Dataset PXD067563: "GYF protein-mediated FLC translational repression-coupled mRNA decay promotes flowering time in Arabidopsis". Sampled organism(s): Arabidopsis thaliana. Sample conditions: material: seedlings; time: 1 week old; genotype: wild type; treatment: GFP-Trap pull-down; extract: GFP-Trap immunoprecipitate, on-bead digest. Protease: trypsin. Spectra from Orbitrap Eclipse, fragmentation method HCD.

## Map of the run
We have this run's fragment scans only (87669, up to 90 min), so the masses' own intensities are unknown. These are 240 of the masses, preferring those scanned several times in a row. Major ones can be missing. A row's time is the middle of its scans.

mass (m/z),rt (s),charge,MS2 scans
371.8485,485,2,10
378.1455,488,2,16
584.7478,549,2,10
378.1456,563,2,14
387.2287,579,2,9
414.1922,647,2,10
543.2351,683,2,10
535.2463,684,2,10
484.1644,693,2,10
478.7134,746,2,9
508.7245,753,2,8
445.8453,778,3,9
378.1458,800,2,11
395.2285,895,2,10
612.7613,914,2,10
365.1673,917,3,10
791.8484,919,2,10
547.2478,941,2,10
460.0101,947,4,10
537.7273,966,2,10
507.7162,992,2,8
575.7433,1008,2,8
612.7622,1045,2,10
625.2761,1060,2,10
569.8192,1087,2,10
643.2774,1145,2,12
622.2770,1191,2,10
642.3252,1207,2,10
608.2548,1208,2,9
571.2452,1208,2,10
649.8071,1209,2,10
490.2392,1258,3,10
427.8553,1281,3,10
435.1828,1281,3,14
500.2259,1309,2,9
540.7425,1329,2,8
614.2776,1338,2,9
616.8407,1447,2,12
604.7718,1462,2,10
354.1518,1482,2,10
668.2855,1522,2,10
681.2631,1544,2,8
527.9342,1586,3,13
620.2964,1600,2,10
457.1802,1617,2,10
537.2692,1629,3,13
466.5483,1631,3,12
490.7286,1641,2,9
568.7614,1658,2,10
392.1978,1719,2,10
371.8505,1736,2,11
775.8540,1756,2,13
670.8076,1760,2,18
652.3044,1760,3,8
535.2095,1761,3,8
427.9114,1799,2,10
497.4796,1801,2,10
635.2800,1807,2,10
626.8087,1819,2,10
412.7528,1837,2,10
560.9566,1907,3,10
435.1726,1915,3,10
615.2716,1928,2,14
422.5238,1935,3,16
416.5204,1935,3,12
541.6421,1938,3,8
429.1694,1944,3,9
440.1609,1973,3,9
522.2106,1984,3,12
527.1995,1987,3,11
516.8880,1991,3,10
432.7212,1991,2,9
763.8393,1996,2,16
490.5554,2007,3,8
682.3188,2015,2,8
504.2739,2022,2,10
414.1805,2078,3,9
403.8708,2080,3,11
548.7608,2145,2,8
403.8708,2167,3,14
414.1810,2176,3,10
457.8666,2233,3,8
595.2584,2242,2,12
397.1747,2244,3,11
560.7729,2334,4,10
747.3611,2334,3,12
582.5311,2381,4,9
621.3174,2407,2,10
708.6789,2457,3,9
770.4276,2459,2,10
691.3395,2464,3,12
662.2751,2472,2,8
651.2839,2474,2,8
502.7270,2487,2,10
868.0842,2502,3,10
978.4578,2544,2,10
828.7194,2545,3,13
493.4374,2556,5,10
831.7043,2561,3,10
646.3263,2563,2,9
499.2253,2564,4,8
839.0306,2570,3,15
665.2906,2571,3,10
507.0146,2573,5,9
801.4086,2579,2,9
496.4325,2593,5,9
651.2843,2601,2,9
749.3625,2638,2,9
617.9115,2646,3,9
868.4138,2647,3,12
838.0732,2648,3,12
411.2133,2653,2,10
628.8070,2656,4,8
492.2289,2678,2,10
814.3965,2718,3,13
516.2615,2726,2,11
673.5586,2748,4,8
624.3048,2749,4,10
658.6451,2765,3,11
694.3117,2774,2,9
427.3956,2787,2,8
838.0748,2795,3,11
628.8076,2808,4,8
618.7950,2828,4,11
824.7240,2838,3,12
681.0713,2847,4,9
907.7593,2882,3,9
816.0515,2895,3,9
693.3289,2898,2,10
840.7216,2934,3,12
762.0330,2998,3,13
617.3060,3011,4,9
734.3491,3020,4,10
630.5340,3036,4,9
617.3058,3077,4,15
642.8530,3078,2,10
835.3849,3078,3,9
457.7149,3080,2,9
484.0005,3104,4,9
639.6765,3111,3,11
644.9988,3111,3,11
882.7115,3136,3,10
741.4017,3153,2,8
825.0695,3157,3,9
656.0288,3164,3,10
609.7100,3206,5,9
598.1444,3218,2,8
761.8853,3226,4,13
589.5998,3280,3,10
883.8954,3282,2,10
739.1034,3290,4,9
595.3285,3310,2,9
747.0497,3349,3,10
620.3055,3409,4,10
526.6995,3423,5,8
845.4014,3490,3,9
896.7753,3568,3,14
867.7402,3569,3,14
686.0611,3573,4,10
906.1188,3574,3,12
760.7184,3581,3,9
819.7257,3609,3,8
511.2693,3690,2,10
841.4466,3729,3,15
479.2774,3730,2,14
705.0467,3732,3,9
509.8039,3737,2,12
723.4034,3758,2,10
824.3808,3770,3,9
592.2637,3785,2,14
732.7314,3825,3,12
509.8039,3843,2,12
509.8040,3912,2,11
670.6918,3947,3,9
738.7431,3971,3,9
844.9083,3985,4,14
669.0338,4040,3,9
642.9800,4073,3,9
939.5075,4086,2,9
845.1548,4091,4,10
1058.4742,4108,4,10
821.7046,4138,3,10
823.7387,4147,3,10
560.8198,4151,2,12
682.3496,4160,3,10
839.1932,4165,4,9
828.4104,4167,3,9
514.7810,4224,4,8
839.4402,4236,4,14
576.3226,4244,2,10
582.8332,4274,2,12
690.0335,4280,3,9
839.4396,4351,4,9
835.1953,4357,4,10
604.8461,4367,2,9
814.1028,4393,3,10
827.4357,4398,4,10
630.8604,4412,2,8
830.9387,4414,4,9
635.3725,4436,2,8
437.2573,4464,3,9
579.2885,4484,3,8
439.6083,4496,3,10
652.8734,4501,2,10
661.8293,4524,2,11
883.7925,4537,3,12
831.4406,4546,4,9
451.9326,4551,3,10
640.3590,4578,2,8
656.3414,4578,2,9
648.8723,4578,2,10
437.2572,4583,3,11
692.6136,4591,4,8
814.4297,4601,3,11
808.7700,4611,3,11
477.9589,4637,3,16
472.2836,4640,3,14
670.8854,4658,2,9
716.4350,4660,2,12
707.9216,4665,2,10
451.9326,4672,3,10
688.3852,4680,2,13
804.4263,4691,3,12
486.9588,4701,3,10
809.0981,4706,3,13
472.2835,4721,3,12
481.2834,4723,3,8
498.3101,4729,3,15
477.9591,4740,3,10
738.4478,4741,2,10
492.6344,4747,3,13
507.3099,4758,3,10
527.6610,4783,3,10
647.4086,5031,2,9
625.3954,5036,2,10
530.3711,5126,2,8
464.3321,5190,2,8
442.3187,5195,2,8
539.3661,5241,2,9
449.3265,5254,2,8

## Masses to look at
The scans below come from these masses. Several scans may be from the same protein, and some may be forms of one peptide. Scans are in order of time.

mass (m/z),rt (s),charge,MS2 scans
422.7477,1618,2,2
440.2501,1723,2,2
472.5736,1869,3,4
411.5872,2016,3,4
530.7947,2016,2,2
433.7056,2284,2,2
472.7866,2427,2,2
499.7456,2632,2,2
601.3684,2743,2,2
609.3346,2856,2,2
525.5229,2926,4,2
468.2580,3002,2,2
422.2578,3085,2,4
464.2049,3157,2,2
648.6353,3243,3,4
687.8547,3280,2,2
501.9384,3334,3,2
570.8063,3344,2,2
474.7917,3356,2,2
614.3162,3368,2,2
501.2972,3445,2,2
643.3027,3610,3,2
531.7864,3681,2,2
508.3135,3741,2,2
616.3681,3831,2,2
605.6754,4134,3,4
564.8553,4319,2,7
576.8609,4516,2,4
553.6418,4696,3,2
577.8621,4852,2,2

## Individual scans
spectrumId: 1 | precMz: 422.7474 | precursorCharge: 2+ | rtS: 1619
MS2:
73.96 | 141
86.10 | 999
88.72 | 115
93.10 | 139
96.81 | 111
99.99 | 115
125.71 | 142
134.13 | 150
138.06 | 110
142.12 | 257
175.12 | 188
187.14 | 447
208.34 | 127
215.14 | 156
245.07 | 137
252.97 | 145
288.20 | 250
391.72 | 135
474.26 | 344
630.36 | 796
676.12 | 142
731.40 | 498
Proposed peptide: LTGVGEIR (almost certain)
Protein: Nodulin/glutamine synthase-like protein (NODGS, F4J9A0)
Marked peaks: {"86.10": "imm. L/I", "175.12": "y1", "187.14": "a2", "215.14": "b2", "288.20": "y2", "474.26": "y4", "630.36": "y6", "731.40": "y7"}

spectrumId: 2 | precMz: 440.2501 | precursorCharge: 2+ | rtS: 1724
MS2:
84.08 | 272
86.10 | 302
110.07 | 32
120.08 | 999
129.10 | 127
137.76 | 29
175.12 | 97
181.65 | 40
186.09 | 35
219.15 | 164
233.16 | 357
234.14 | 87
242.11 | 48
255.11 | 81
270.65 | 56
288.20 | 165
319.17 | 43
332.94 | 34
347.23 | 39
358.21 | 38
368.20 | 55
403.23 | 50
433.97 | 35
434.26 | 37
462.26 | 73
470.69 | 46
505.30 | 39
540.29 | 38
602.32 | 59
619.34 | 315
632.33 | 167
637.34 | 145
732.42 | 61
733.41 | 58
Proposed peptide: FINASLSK (almost certain)
Protein: Cysteine--tRNA ligase 2, cytoplasmic (At5g38830, B3LFA4)
Marked peaks: {"84.08": "imm. K-NH3", "86.10": "imm. L/I", "120.08": "imm. F", "129.10": "y1-H2O", "186.09": "int. NA", "233.16": "a2", "234.14": "y2", "347.23": "y3", "434.26": "y4", "505.30": "y5", "602.32": "y6-NH3", "619.34": "y6", "732.42": "y7"}

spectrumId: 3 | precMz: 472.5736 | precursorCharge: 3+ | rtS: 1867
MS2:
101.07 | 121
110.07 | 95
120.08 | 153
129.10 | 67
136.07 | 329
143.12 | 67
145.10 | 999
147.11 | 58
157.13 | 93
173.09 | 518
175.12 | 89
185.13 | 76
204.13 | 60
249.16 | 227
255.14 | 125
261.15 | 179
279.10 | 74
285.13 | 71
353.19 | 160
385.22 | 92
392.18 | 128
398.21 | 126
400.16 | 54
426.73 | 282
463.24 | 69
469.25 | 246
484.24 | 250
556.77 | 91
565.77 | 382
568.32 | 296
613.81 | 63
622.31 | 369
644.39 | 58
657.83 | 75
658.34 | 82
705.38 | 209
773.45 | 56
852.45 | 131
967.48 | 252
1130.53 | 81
Proposed peptide: TALYDFHVAHGGK (almost certain)
Protein: Aminomethyltransferase, mitochondrial (GDCST, O65396)
Marked peaks: {"110.07": "imm. H", "120.08": "imm. F", "129.10": "y1-H2O", "136.07": "imm. Y", "145.10": "a2", "147.11": "y1", "157.13": "int. AL-CO", "173.09": "b2", "185.13": "int. AL", "204.13": "y2", "261.15": "y3", "279.10": "int. YD", "285.13": "int. FH", "353.19": "y7 2+", "392.18": "int. LYD", "398.21": "y4", "400.16": "int. DFH", "426.73": "y8 2+", "469.25": "y5", "484.24": "y9 2+", "556.77": "y10-H2O 2+", "565.77": "y10 2+", "568.32": "y6", "622.31": "y11 2+", "657.83": "y12 2+", "658.34": "y12 2+ isotope", "705.38": "y7", "852.45": "y8", "967.48": "y9", "1130.53": "y10"}

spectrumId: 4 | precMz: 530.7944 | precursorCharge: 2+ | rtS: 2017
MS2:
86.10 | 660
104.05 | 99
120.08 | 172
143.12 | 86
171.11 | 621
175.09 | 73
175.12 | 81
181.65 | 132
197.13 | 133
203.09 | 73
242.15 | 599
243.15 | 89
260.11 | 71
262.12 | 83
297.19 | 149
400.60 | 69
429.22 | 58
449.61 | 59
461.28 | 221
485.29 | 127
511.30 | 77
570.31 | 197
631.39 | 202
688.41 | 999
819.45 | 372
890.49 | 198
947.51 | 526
Proposed peptide: LGAMGVAGGSIK (almost certain)
Protein: Acyl-coenzyme A oxidase 4, peroxisomal (ACX4, Q96329)
Marked peaks: {"86.10": "imm. L/I", "104.05": "imm. M", "143.12": "a2", "171.11": "b2", "175.09": "int. AM-CO", "203.09": "int. AM", "242.15": "b3", "260.11": "int. GAM", "461.28": "y5", "631.39": "y7", "688.41": "y8", "819.45": "y9", "890.49": "y10", "947.51": "y11"}

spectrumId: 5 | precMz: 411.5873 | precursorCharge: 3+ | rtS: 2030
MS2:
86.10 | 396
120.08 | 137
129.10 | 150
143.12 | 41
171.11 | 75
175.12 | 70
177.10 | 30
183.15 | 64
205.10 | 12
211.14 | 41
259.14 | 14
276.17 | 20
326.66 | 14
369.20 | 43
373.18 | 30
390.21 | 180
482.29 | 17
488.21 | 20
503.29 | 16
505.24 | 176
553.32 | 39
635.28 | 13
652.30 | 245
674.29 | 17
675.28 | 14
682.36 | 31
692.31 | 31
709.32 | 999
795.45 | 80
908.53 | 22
Proposed peptide: VKPLLEALGHR (almost certain)
Protein: Methylesterase 2 (MES2, O80476)
Marked peaks: {"86.10": "imm. L/I", "175.12": "y1", "211.14": "b2-NH3", "369.20": "y3", "482.29": "y4", "503.29": "y9 2+", "553.32": "y5", "682.36": "y6", "795.45": "y7", "908.53": "y8"}

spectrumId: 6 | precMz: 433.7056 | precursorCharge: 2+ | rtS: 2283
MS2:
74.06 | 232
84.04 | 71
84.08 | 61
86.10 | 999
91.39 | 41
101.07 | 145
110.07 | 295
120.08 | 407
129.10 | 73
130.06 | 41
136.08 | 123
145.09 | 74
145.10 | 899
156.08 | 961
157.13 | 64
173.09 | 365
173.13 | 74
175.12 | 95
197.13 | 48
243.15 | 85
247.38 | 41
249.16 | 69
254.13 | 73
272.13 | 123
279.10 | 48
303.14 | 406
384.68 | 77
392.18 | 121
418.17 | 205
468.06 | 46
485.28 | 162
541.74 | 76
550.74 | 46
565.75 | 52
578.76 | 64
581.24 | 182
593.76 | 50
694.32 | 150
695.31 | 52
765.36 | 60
Compared with scan 3, the neutral mass is about 549.30 Da lighter. The peaks in common include scan 3's b2. Shifted by that mass: that scan's y7 to 156.08 (y1 here), y8 to 303.14 (y2 here), y9 to 418.17 (y3 here), y10 to 581.24 (y4 here).
Proposed peptide: TALYDFH (almost certain)
Protein: Aminomethyltransferase, mitochondrial (GDCST, O65396)
Marked peaks: {"74.06": "a1", "86.10": "imm. L/I", "110.07": "imm. H", "120.08": "imm. F", "136.08": "imm. Y", "145.10": "a2", "156.08": "y1", "173.09": "b2", "279.10": "int. YD", "303.14": "y2", "392.18": "int. LYD", "418.17": "y3", "581.24": "y4", "694.32": "y5", "765.36": "y6"}

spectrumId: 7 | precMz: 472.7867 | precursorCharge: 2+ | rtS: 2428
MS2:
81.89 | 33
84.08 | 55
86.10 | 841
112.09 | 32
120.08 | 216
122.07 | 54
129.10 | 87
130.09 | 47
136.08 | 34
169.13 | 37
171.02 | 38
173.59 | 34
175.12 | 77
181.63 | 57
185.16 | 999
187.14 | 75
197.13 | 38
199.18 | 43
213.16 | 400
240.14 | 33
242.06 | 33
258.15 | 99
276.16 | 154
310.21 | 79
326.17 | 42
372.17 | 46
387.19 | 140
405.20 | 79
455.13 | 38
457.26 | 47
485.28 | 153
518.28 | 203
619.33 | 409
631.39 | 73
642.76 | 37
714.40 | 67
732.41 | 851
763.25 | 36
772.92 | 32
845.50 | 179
Proposed peptide: VLLTLEEK (almost certain)
Protein: Glutathione S-transferase DHAR2 (DHAR2, Q9FRL8)
Marked peaks: {"84.08": "imm. K-NH3", "86.10": "imm. L/I", "129.10": "y1-H2O", "130.09": "y1-NH3", "185.16": "a2", "213.16": "b2", "258.15": "y2-H2O", "276.16": "y2", "372.17": "int. LEE", "387.19": "y3-H2O", "405.20": "y3", "457.26": "int. LTLE", "518.28": "y4", "619.33": "y5", "714.40": "y6-H2O", "732.41": "y6", "845.50": "y7"}

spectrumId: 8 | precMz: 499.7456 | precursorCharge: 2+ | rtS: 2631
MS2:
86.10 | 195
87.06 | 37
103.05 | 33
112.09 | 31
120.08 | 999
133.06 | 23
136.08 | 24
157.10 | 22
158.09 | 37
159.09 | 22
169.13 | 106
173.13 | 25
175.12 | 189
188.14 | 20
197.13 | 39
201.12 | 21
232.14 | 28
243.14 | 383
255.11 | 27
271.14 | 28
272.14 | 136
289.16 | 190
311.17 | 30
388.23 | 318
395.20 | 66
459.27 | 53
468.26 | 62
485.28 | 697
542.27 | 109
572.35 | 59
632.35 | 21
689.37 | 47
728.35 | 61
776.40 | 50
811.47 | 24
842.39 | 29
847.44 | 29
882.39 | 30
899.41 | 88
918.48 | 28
Proposed peptide: VGNWFYGR (almost certain)
Protein: Pectin acetylesterase 7 (PAE7, Q940J8)
Marked peaks: {"87.06": "imm. N", "112.09": "imm. R-NH3", "120.08": "imm. F", "136.08": "imm. Y", "157.10": "b2", "158.09": "y1-NH3", "159.09": "imm. W", "175.12": "y1", "232.14": "y2", "243.14": "a3", "271.14": "b3", "395.20": "y3", "542.27": "y4", "728.35": "y5", "842.39": "y6", "882.39": "y7-NH3", "899.41": "y7"}

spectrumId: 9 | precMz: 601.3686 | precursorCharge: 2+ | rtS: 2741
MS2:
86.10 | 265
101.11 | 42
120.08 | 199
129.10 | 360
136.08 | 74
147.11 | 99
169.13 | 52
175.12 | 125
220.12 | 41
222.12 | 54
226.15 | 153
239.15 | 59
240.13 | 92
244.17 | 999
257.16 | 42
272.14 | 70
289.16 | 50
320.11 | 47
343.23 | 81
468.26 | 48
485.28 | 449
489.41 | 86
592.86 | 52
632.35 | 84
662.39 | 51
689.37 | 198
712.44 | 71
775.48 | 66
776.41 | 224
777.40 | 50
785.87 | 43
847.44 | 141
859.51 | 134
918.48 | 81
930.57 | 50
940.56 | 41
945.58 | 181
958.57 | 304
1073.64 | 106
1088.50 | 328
Proposed peptide: KQGLLATFVPK (almost certain)
Protein: Nodulin/glutamine synthase-like protein (NODGS, F4J9A0)
Marked peaks: {"86.10": "imm. L/I", "101.11": "a1", "120.08": "imm. F", "129.10": "y1-H2O", "147.11": "y1", "226.15": "y2-H2O", "239.15": "b2-H2O", "240.13": "b2-NH3", "244.17": "y2", "257.16": "b2", "343.23": "y3", "592.86": "p-NH3 2+", "662.39": "y6", "712.44": "b7", "775.48": "y7", "859.51": "b8", "940.56": "b9-H2O", "945.58": "y9", "958.57": "b9", "1073.64": "y10"}

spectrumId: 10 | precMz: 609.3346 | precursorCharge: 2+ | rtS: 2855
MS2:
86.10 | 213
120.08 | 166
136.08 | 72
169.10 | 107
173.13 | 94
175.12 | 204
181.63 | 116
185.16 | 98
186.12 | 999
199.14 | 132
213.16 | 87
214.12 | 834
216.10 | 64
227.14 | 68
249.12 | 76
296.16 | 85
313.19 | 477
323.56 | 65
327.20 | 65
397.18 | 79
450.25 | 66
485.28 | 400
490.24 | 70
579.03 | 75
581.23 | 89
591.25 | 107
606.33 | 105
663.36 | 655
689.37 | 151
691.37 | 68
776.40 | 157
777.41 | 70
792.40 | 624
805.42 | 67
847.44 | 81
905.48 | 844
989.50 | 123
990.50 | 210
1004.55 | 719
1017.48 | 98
Proposed peptide: NVVLEGGVAFGR (almost certain)
Protein: Indole glucosinolate O-methyltransferase 5 (IGMT5, Q9SRD4)
Marked peaks: {"86.10": "imm. L/I", "120.08": "imm. F", "175.12": "y1", "185.16": "int. VL-CO", "186.12": "a2", "199.14": "int. VV", "213.16": "int. VL", "214.12": "b2", "296.16": "b3-NH3", "313.19": "b3", "450.25": "y4", "606.33": "y6", "663.36": "y7", "792.40": "y8", "905.48": "y9", "1004.55": "y10"}

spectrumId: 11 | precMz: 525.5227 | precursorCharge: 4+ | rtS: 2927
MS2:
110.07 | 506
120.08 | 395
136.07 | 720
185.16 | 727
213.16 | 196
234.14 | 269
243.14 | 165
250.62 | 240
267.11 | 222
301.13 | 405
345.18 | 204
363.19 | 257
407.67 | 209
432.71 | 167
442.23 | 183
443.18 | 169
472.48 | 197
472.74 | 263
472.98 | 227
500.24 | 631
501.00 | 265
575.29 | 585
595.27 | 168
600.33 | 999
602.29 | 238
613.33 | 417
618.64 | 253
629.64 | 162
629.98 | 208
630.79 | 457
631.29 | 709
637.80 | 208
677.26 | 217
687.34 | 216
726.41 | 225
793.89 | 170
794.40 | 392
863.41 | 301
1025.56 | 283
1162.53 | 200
Proposed peptide: VLYHGFGHYDALLLHESK (almost certain)
Protein: OVARIAN TUMOR DOMAIN-containing deubiquitinating enzyme 4 (OTU4, Q8LBZ4)
Marked peaks: {"110.07": "imm. H", "120.08": "imm. F", "136.07": "imm. Y", "185.16": "a2", "213.16": "b2", "234.14": "y2", "250.62": "y4 2+", "267.11": "int. HE", "301.13": "int. YH", "345.18": "y3-H2O", "363.19": "y3", "472.48": "y16 4+", "500.24": "y4", "575.29": "y15 3+", "595.27": "b10 2+", "613.33": "y5", "629.64": "y16 3+", "629.98": "y16 3+ isotope", "630.79": "b11 2+", "687.34": "b12 2+", "726.41": "y6", "793.89": "y14 2+", "1025.56": "y9"}

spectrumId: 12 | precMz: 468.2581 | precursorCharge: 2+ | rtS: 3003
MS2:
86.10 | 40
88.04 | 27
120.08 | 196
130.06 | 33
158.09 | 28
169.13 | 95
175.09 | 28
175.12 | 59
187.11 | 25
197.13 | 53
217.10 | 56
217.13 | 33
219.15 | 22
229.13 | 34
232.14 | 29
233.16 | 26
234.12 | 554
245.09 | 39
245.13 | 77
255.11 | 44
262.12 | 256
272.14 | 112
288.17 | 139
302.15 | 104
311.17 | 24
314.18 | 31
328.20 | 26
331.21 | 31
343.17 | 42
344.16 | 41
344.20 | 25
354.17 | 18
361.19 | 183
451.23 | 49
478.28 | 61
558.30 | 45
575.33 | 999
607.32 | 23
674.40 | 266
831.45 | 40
Proposed peptide: NFVPFVGR (almost certain)
Protein: Nodulin/glutamine synthase-like protein (NODGS, F4J9A0)
Marked peaks: {"120.08": "imm. F", "158.09": "y1-NH3", "169.13": "int. VP-CO", "175.12": "y1", "197.13": "int. VP", "217.13": "int. PF-CO", "232.14": "y2", "234.12": "a2", "245.09": "b2-NH3", "245.13": "int. PF", "262.12": "b2", "288.17": "y5 2+", "314.18": "y3-NH3", "331.21": "y3", "343.17": "b3-H2O", "344.16": "b3-NH3", "344.20": "int. FVP", "361.19": "b3", "478.28": "y4", "558.30": "y5-NH3", "575.33": "y5", "674.40": "y6"}

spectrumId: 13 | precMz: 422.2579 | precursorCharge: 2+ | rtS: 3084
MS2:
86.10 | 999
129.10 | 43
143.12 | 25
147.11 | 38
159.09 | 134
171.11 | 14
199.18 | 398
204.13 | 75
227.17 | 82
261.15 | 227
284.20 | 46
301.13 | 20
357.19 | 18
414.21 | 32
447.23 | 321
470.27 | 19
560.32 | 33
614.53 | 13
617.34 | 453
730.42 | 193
Proposed peptide: ILGIWGGK (almost certain)
Protein: Ribulose bisphosphate carboxylase/oxygenase activase, chloroplastic (RCA, P10896)
Marked peaks: {"86.10": "imm. L/I", "129.10": "y1-H2O", "143.12": "int. LG-CO", "147.11": "y1", "159.09": "imm. W", "171.11": "int. LG", "199.18": "a2", "204.13": "y2", "227.17": "b2", "261.15": "y3", "284.20": "b3", "301.13": "int. WGG", "357.19": "int. GIW", "414.21": "int. GIWG", "447.23": "y4", "470.27": "int. LGIW", "560.32": "y5", "617.34": "y6", "730.42": "y7"}

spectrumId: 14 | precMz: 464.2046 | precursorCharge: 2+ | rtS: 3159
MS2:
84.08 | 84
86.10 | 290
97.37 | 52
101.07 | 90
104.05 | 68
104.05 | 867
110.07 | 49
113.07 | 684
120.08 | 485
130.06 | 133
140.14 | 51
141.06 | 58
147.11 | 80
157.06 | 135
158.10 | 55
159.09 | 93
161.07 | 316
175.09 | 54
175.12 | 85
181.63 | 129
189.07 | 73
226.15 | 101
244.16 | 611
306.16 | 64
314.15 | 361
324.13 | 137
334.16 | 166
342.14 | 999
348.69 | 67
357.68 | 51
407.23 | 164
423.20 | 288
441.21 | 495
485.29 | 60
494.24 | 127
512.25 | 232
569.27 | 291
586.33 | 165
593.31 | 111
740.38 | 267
Proposed peptide: unidentified

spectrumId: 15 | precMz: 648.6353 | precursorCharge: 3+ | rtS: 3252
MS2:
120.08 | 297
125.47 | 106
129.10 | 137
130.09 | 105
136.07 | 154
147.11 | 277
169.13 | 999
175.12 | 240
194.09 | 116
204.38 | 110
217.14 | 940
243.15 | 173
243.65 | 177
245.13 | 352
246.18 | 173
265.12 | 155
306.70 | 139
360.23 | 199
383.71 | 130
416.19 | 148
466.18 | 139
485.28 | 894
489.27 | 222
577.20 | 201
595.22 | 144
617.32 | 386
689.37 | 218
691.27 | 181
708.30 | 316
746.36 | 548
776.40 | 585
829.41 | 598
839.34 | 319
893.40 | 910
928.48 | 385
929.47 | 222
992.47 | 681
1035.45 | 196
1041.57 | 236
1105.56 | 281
Proposed peptide: LMEYGNMLVM(+15.99)EQENVK (almost certain)
Protein: Ribulose bisphosphate carboxylase/oxygenase activase, chloroplastic (RCA, P10896)
Marked peaks: {"129.10": "y1-H2O", "130.09": "y1-NH3", "136.07": "imm. Y", "147.11": "y1", "217.14": "a2", "245.13": "b2", "246.18": "y2", "360.23": "y3", "416.19": "int. GNML", "489.27": "y4", "617.32": "y5", "691.27": "b6-NH3", "708.30": "b6", "746.36": "y6", "829.41": "y7-CH4SO", "839.34": "b7", "893.40": "y7", "928.48": "y8-CH4SO", "992.47": "y8", "1105.56": "y9"}

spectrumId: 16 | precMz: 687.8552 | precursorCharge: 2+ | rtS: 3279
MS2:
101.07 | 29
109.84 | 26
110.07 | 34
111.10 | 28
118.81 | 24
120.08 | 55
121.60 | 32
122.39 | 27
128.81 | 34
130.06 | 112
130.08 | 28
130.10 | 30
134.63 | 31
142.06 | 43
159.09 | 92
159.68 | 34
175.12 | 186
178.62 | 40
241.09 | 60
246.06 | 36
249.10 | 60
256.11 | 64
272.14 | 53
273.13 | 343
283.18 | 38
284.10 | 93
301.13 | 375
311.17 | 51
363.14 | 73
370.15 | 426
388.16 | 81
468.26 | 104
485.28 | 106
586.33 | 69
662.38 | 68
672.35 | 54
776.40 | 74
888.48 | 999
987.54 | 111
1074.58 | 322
Proposed peptide: NWSVPESLTSVR (highly likely)
Protein: Glutathione S-transferase DHAR2 (DHAR2, Q9FRL8)
Marked peaks: {"159.09": "imm. W", "175.12": "y1", "273.13": "a2", "284.10": "b2-NH3", "301.13": "b2", "370.15": "b3-H2O", "388.16": "b3", "662.38": "y6", "888.48": "y8", "987.54": "y9", "1074.58": "y10"}

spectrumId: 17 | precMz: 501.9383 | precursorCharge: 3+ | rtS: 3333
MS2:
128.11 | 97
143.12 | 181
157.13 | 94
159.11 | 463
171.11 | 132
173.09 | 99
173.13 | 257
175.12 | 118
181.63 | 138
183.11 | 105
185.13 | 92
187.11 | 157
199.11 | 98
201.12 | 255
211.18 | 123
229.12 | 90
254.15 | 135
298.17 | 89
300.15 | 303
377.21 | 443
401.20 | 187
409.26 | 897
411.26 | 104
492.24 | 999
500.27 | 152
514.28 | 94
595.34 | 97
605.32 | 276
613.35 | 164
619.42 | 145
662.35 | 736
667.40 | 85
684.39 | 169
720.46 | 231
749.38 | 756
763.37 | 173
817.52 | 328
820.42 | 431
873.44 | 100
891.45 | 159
Proposed peptide: VTALDLAASGIDTTR (almost certain)
Protein: Methylesterase 2 (MES2, O80476)
Marked peaks: {"143.12": "int. GI-CO", "157.13": "int. AL-CO", "171.11": "int. GI", "173.09": "int. TA", "173.13": "a2", "175.12": "y1", "183.11": "b2-H2O", "185.13": "int. AL", "201.12": "b2", "229.12": "int. LD", "254.15": "b3-H2O", "300.15": "int. ALD", "377.21": "y3", "401.20": "int. TALD", "492.24": "y4", "500.27": "b5", "595.34": "b6-H2O", "605.32": "y5", "613.35": "b6", "662.35": "y6", "684.39": "b7", "749.38": "y7", "820.42": "y8", "873.44": "y9-H2O", "891.45": "y9"}

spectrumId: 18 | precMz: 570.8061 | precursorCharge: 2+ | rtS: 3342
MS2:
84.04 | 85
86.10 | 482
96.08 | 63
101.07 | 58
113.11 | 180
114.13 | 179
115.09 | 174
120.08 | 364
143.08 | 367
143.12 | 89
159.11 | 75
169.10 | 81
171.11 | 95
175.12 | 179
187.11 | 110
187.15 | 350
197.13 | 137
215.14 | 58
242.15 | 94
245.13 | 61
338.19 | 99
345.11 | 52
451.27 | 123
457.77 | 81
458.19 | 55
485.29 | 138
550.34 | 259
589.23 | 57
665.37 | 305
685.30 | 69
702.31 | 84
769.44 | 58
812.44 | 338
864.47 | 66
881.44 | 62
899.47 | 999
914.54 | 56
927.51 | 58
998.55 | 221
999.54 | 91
Proposed peptide: AAVSFDVLYR (almost certain)
Protein: Cysteine--tRNA ligase 2, cytoplasmic (At5g38830, B3LFA4)
Marked peaks: {"86.10": "imm. L/I", "115.09": "a2", "120.08": "imm. F", "143.08": "b2", "143.12": "int. AV-CO", "159.11": "int. VS-CO", "169.10": "int. VS-H2O", "171.11": "int. AV", "175.12": "y1", "187.11": "int. VS", "242.15": "b3", "338.19": "y2", "451.27": "y3", "550.34": "y4", "665.37": "y5", "812.44": "y6", "899.47": "y7", "998.55": "y8"}

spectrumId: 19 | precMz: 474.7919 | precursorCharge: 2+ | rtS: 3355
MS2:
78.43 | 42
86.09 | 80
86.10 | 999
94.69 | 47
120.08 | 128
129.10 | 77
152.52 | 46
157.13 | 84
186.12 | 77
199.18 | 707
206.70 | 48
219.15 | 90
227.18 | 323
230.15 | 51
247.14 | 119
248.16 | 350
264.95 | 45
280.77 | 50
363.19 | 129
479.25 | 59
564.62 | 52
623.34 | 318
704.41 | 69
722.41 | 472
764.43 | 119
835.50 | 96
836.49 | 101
Proposed peptide: ILVFLDTK (almost certain)
Protein: DEAD-box ATP-dependent RNA helicase 20 (RH20, Q9C718)
Marked peaks: {"86.10": "imm. L/I", "120.08": "imm. F", "129.10": "y1-H2O", "199.18": "a2", "219.15": "int. VF-CO", "227.18": "b2", "230.15": "y2-H2O", "247.14": "int. VF", "248.16": "y2", "363.19": "y3", "623.34": "y5", "722.41": "y6"}

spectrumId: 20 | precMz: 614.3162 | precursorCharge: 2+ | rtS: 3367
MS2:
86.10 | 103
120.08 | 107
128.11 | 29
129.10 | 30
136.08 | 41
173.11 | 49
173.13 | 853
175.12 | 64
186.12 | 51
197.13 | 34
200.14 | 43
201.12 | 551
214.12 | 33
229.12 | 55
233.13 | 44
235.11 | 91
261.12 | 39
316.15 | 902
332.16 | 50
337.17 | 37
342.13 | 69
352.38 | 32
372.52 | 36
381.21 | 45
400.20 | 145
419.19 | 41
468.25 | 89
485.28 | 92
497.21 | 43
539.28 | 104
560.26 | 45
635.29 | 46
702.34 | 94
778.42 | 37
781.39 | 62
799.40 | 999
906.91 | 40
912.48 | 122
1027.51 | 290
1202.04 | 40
Proposed peptide: SLDLPYASSFK (almost certain)
Protein: 2-oxoadipate dioxygenase/decarboxylase (At1g27020, O04551)
Marked peaks: {"86.10": "imm. L/I", "120.08": "imm. F", "129.10": "y1-H2O", "136.08": "imm. Y", "173.13": "a2", "201.12": "b2", "229.12": "int. LD", "233.13": "int. PY-CO", "235.11": "int. YA", "261.12": "int. PY", "316.15": "b3", "332.16": "int. PYA", "381.21": "y3", "400.20": "y7 2+", "419.19": "int. PYAS", "468.25": "y4", "539.28": "y5", "702.34": "y6", "781.39": "y7-H2O", "799.40": "y7", "912.48": "y8", "1027.51": "y9"}

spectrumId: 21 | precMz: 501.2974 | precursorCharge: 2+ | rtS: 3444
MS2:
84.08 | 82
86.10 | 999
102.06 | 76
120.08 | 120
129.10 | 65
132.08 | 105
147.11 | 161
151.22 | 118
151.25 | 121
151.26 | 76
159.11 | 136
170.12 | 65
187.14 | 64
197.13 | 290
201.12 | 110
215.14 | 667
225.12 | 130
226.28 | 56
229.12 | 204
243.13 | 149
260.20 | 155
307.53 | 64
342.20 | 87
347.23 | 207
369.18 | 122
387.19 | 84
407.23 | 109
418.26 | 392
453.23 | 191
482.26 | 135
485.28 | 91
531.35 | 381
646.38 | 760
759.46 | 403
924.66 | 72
Proposed peptide: ELLDLASIK (almost certain)
Protein: Nodulin/glutamine synthase-like protein (NODGS, F4J9A0)
Marked peaks: {"84.08": "imm. K-NH3", "86.10": "imm. L/I", "102.06": "a1", "129.10": "y1-H2O", "147.11": "y1", "201.12": "y4-NH3 2+", "215.14": "a2", "225.12": "b2-H2O", "229.12": "int. LD", "243.13": "b2", "260.20": "y2", "347.23": "y3", "387.19": "int. DLAS", "418.26": "y4", "453.23": "b4-H2O", "531.35": "y5", "646.38": "y6", "759.46": "y7"}

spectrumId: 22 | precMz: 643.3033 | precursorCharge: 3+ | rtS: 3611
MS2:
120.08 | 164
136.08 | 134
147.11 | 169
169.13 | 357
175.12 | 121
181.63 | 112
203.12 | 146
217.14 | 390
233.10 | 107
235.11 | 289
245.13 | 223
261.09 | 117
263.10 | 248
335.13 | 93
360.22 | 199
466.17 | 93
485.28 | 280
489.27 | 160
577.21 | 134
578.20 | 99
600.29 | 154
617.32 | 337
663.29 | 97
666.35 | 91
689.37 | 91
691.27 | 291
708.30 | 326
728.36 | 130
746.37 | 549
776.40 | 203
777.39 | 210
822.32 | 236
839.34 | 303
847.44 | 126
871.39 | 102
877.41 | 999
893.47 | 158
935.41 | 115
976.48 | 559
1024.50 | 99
Compared with scan 15, the neutral mass is about 16.00 Da lighter. The peaks in common include scan 15's b2, b6, b7, y1, y3, y4, y5 and y6. Shifted by that mass: scan 15's y7 to 877.41, y8 to 976.48.
Proposed peptide: LMEYGNMLVMEQENVK (almost certain)
Protein: Ribulose bisphosphate carboxylase/oxygenase activase, chloroplastic (RCA, P10896)
Marked peaks: {"136.08": "imm. Y", "147.11": "y1", "217.14": "a2", "233.10": "int. ME-CO", "245.13": "b2", "261.09": "int. ME", "335.13": "int. YGN", "360.22": "y3", "489.27": "y4", "617.32": "y5", "691.27": "b6-NH3", "708.30": "b6", "746.37": "y6", "822.32": "b7-NH3", "839.34": "b7", "877.41": "y7", "976.48": "y8"}

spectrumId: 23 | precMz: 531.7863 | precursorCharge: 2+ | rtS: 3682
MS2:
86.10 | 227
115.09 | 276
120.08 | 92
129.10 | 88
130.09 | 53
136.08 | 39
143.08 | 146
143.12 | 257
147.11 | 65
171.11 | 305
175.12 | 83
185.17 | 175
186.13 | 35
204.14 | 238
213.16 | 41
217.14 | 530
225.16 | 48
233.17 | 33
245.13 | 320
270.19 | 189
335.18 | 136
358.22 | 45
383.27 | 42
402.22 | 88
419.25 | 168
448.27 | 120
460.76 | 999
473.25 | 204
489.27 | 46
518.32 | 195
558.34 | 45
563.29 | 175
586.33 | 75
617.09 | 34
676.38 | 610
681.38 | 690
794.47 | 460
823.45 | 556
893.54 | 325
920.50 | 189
Proposed peptide: AAPFLDIMGK (almost certain)
Protein: Glyoxylate/succinic semialdehyde reductase 2, chloroplastic (GLYR2, F4I907)
Marked peaks: {"86.10": "imm. L/I", "115.09": "a2", "120.08": "imm. F", "129.10": "y1-H2O", "130.09": "y1-NH3", "143.08": "b2", "147.11": "y1", "186.13": "y2-H2O", "204.14": "y2", "217.14": "int. PF-CO", "245.13": "int. PF", "335.18": "y3", "358.22": "int. PFL", "448.27": "y4", "460.76": "y8 2+", "473.25": "int. PFLD", "563.29": "y5", "586.33": "int. PFLDI", "676.38": "y6", "823.45": "y7", "920.50": "y8"}
Likely also present: AVVIYVPFR/2 at m/z 532.32, with b2 171.11, y1 175.12, b3 270.19, b4 383.27, y3 419.25, y4 518.32, y5 681.38, y6 794.47, y7 893.54

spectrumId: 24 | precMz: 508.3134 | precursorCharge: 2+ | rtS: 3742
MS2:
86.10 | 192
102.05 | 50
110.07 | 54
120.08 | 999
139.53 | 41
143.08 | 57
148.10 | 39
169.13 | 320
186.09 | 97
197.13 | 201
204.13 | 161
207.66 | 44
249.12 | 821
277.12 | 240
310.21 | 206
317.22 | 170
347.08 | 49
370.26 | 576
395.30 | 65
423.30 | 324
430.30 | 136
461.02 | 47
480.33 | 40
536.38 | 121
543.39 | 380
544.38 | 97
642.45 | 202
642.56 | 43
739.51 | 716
Proposed peptide: FEPVLLLGK (almost certain)
Protein: Small ribosomal subunit protein uS9x (RPS16C, Q42340) (or a close relative)
Marked peaks: {"86.10": "imm. L/I", "102.05": "imm. E", "120.08": "imm. F", "169.13": "int. PV-CO", "197.13": "int. PV", "204.13": "y2", "249.12": "a2", "277.12": "b2", "310.21": "int. PVL", "317.22": "y3", "370.26": "y7 2+", "423.30": "int. PVLL", "430.30": "y4", "536.38": "int. PVLLL", "543.39": "y5", "642.45": "y6", "739.51": "y7"}

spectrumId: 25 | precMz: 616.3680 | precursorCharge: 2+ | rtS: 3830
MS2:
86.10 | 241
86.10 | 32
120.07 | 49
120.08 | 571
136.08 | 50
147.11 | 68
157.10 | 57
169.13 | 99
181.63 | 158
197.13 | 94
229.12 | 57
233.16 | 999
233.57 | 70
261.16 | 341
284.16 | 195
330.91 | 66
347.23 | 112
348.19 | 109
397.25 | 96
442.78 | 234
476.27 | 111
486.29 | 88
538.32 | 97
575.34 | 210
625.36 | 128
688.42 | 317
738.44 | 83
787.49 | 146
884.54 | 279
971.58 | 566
Proposed peptide: FISPVIVELSK (almost certain)
Protein: Thioredoxin O1, mitochondrial (At2g35010, O64764)
Marked peaks: {"86.10": "imm. L/I", "120.08": "imm. F", "147.11": "y1", "169.13": "int. PV-CO", "197.13": "int. PV", "229.12": "int. VE", "233.16": "a2", "261.16": "b2", "284.16": "int. SPV", "347.23": "y3", "348.19": "b3", "397.25": "int. ISPV", "442.78": "y8 2+", "476.27": "y4", "486.29": "y9 2+", "538.32": "int. PVIVE", "575.34": "y5", "688.42": "y6", "787.49": "y7", "884.54": "y8", "971.58": "y9"}

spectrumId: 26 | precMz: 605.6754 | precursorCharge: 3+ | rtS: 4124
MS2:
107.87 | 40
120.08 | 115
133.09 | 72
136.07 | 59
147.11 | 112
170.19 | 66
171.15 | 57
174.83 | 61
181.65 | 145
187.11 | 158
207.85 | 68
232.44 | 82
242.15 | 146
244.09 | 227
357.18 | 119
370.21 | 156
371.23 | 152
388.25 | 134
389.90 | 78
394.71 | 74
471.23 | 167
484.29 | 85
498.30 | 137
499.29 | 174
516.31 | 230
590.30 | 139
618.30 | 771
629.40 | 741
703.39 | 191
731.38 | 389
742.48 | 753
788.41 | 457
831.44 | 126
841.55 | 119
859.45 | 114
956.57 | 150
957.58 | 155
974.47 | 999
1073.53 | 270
Proposed peptide: RAEGGFLGADVILQQLK (almost certain)
Protein: Aminomethyltransferase, mitochondrial (GDCST, O65396)
Marked peaks: {"120.08": "imm. F", "147.11": "y1", "242.15": "int. LQ", "244.09": "int. EGG", "370.21": "int. LQQ", "371.23": "y3-NH3", "388.25": "y3", "394.71": "b8 2+", "471.23": "b5", "498.30": "y4-H2O", "499.29": "y4-NH3", "516.31": "y4", "590.30": "a6", "618.30": "b6", "629.40": "y5", "703.39": "a7", "731.38": "b7", "742.48": "y6", "788.41": "b8", "831.44": "a9", "841.55": "y7", "859.45": "b9", "956.57": "y8", "957.58": "y8 isotope", "974.47": "b10", "1073.53": "b11"}

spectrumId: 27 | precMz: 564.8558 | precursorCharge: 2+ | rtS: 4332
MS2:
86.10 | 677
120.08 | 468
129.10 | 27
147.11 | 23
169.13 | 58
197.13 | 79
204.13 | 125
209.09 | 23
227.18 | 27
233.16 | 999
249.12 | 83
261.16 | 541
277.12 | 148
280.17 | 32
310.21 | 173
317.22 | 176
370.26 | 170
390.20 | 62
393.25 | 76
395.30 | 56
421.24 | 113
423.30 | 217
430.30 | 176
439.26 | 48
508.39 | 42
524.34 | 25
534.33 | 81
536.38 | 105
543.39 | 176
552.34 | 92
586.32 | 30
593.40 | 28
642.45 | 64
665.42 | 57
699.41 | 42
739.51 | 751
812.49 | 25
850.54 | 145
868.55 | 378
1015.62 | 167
Against scan 24, this peptide measures about 113.08 Da heavier. Recurring here: that scan's y2, y3, y4, y5, y6, y7 and y7 2+. Moved by the same mass: that scan's b2 to 390.20 (b3 here).
Proposed peptide: IFEPVLLLGK (almost certain)
Protein: Small ribosomal subunit protein uS9x (RPS16C, Q42340) (or a close relative)
Marked peaks: {"86.10": "imm. L/I", "120.08": "imm. F", "129.10": "y1-H2O", "147.11": "y1", "169.13": "int. PV-CO", "197.13": "int. PV", "204.13": "y2", "227.18": "int. LL", "233.16": "a2", "249.12": "int. FE-CO", "261.16": "b2", "277.12": "int. FE", "310.21": "int. PVL", "317.22": "y3", "370.26": "y7 2+", "390.20": "b3", "423.30": "int. PVLL", "430.30": "y4", "439.26": "int. EPVL", "536.38": "int. PVLLL", "543.39": "y5", "586.32": "b5", "593.40": "int. PVLLLG", "642.45": "y6", "699.41": "b6", "739.51": "y7", "812.49": "b7", "850.54": "y8-H2O", "868.55": "y8", "1015.62": "y9"}

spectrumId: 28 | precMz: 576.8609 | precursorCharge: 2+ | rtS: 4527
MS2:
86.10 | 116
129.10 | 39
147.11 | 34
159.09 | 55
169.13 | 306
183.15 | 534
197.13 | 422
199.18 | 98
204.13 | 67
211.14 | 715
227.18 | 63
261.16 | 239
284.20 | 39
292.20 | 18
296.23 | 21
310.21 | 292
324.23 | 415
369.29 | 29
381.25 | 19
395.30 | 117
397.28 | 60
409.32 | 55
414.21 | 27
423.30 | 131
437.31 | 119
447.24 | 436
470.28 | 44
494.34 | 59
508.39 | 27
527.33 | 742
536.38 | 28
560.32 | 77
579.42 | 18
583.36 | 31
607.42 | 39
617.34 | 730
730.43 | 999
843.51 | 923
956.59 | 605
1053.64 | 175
Against scan 13, the neutral mass is about 309.21 Da heavier. Recurring here: that scan's y1, y2, y3, y4, y5, y6 and y7. Moved by the same mass: that scan's b2 to 536.38 (b5 here).
Proposed peptide: VPLILGIWGGK (almost certain)
Protein: Ribulose bisphosphate carboxylase/oxygenase activase, chloroplastic (RCA, P10896)
Marked peaks: {"86.10": "imm. L/I", "129.10": "y1-H2O", "147.11": "y1", "159.09": "imm. W", "169.13": "a2", "183.15": "int. PL-CO", "197.13": "b2", "199.18": "int. LI-CO", "204.13": "y2", "211.14": "int. PL", "227.18": "int. LI", "261.16": "y3", "284.20": "int. ILG", "292.20": "b3-H2O", "310.21": "b3", "324.23": "int. PLI", "395.30": "a4", "397.28": "int. LILG", "414.21": "int. GIWG", "423.30": "b4", "437.31": "int. PLIL", "447.24": "y4", "470.28": "int. LGIW", "494.34": "int. PLILG", "508.39": "a5", "527.33": "y10 2+", "536.38": "b5", "560.32": "y5", "607.42": "int. PLILGI", "617.34": "y6", "730.43": "y7", "843.51": "y8", "956.59": "y9", "1053.64": "y10"}

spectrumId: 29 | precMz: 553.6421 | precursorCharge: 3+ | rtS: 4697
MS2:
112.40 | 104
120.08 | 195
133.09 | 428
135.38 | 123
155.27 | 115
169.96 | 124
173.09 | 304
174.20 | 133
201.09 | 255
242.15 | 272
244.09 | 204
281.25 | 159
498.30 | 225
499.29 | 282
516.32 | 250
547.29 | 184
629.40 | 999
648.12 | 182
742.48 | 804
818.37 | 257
Relative to scan 26, the neutral mass is about 156.10 Da lighter. Shared peaks include that scan's y4, y5 and y6. Shifted by that mass: that scan's b10 to 818.37 (b9 here).
Proposed peptide: AEGGFLGADVILQQLK (highly likely)
Protein: Aminomethyltransferase, mitochondrial (GDCST, O65396)
Marked peaks: {"120.08": "imm. F", "173.09": "a2", "201.09": "b2", "242.15": "int. LQ", "244.09": "int. EGG", "499.29": "y4-NH3", "516.32": "y4", "629.40": "y5", "742.48": "y6", "818.37": "b9"}

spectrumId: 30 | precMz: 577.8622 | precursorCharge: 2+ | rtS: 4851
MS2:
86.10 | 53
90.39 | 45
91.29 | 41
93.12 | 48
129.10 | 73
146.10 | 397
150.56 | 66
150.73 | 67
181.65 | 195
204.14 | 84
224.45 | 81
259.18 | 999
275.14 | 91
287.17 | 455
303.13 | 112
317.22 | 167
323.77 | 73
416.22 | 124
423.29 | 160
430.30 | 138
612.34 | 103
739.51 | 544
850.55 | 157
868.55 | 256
Compared with scan 27, the neutral mass is about 26.01 Da heavier. The peaks in common include scan 27's y2, y3, y4, y7 and y8. Moved by the same mass: scan 27's b2 to 287.17, b3 to 416.22, b5 to 612.34.
Proposed peptide: (+26.02)-IFEPVLLLGK (highly likely)
Protein: Small ribosomal subunit protein uS9x (RPS16C, Q42340) (or a close relative)
Marked peaks: {"86.10": "imm. L/I", "129.10": "y1-H2O", "204.14": "y2", "259.18": "a2", "287.17": "b2", "317.22": "y3", "416.22": "b3", "423.29": "int. PVLL", "430.30": "y4", "612.34": "b5", "739.51": "y7", "868.55": "y8"}

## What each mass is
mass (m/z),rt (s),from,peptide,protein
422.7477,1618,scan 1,LTGVGEIR,NODGS
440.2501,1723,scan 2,FINASLSK,At5g38830
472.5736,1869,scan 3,TALYDFHVAHGGK,GDCST
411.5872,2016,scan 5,VKPLLEALGHR,MES2
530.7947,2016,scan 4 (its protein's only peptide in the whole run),LGAMGVAGGSIK,ACX4 (rests on one peptide)
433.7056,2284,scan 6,TALYDFH,GDCST
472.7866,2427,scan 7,VLLTLEEK,DHAR2
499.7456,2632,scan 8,VGNWFYGR,PAE7
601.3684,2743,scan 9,KQGLLATFVPK,NODGS
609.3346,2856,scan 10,NVVLEGGVAFGR,IGMT5
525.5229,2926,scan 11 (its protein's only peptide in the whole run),VLYHGFGHYDALLLHESK,OTU4 (rests on one peptide)
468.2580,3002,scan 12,NFVPFVGR,NODGS
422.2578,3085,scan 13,ILGIWGGK,RCA
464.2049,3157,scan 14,not assigned,-
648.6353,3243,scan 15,LMEYGNMLVM(+15.99)EQENVK,RCA
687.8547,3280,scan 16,NWSVPESLTSVR,DHAR2
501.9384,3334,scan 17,VTALDLAASGIDTTR,MES2
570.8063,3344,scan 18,AAVSFDVLYR,At5g38830
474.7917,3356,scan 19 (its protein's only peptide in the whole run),ILVFLDTK,RH20 (rests on one peptide)
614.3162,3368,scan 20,SLDLPYASSFK,2-oxoadipate dioxygenase/decarboxylase (O04551)
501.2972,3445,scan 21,ELLDLASIK,NODGS
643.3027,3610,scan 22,LMEYGNMLVMEQENVK,RCA
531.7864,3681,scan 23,AAPFLDIMGK,GLYR2
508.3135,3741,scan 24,FEPVLLLGK,RPS16C (or a close relative)
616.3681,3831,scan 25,FISPVIVELSK,At2g35010
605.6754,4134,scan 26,RAEGGFLGADVILQQLK,GDCST
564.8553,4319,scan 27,IFEPVLLLGK,RPS16C (or a close relative)
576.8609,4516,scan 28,VPLILGIWGGK,RCA
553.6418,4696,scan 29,AEGGFLGADVILQQLK,GDCST
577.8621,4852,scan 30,(+26.02)-IFEPVLLLGK,RPS16C (or a close relative)

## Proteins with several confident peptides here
- Scans 1, 9, 12 and 21: 4 peptides of Nodulin/glutamine synthase-like protein (NODGS, F4J9A0). These scans cover residues 117-124, 320-328, 474-481 and 634-644 of its 852 residues.
- Scans 2 and 18: 2 peptides of Cysteine--tRNA ligase 2, cytoplasmic (At5g38830, B3LFA4). These scans cover residues 49-58 and 390-397 of its 511 residues.
- Scans 3, 6, 26 and 29: 4 peptides of Aminomethyltransferase, mitochondrial (GDCST, O65396). These scans cover residues 39-51 and 302-318 of its 408 residues.
- Scans 5 and 17: 2 peptides of Methylesterase 2 (MES2, O80476). These scans cover residues 26-51 of its 263 residues.
- Scans 7 and 16: 2 peptides of Glutathione S-transferase DHAR2 (DHAR2, Q9FRL8). These scans cover residues 26-33 and 170-181 of its 213 residues.
- Scans 13, 15, 22 and 28: 3 peptides of Ribulose bisphosphate carboxylase/oxygenase activase, chloroplastic (RCA, P10896). These scans cover residues 157-167 and 393-408 of its 474 residues.
- Scans 24, 27 and 30: 2 peptides of Small ribosomal subunit protein uS9x (RPS16C, Q42340). These scans cover residues 51-60 of its 146 residues. Each could also come from a close relative.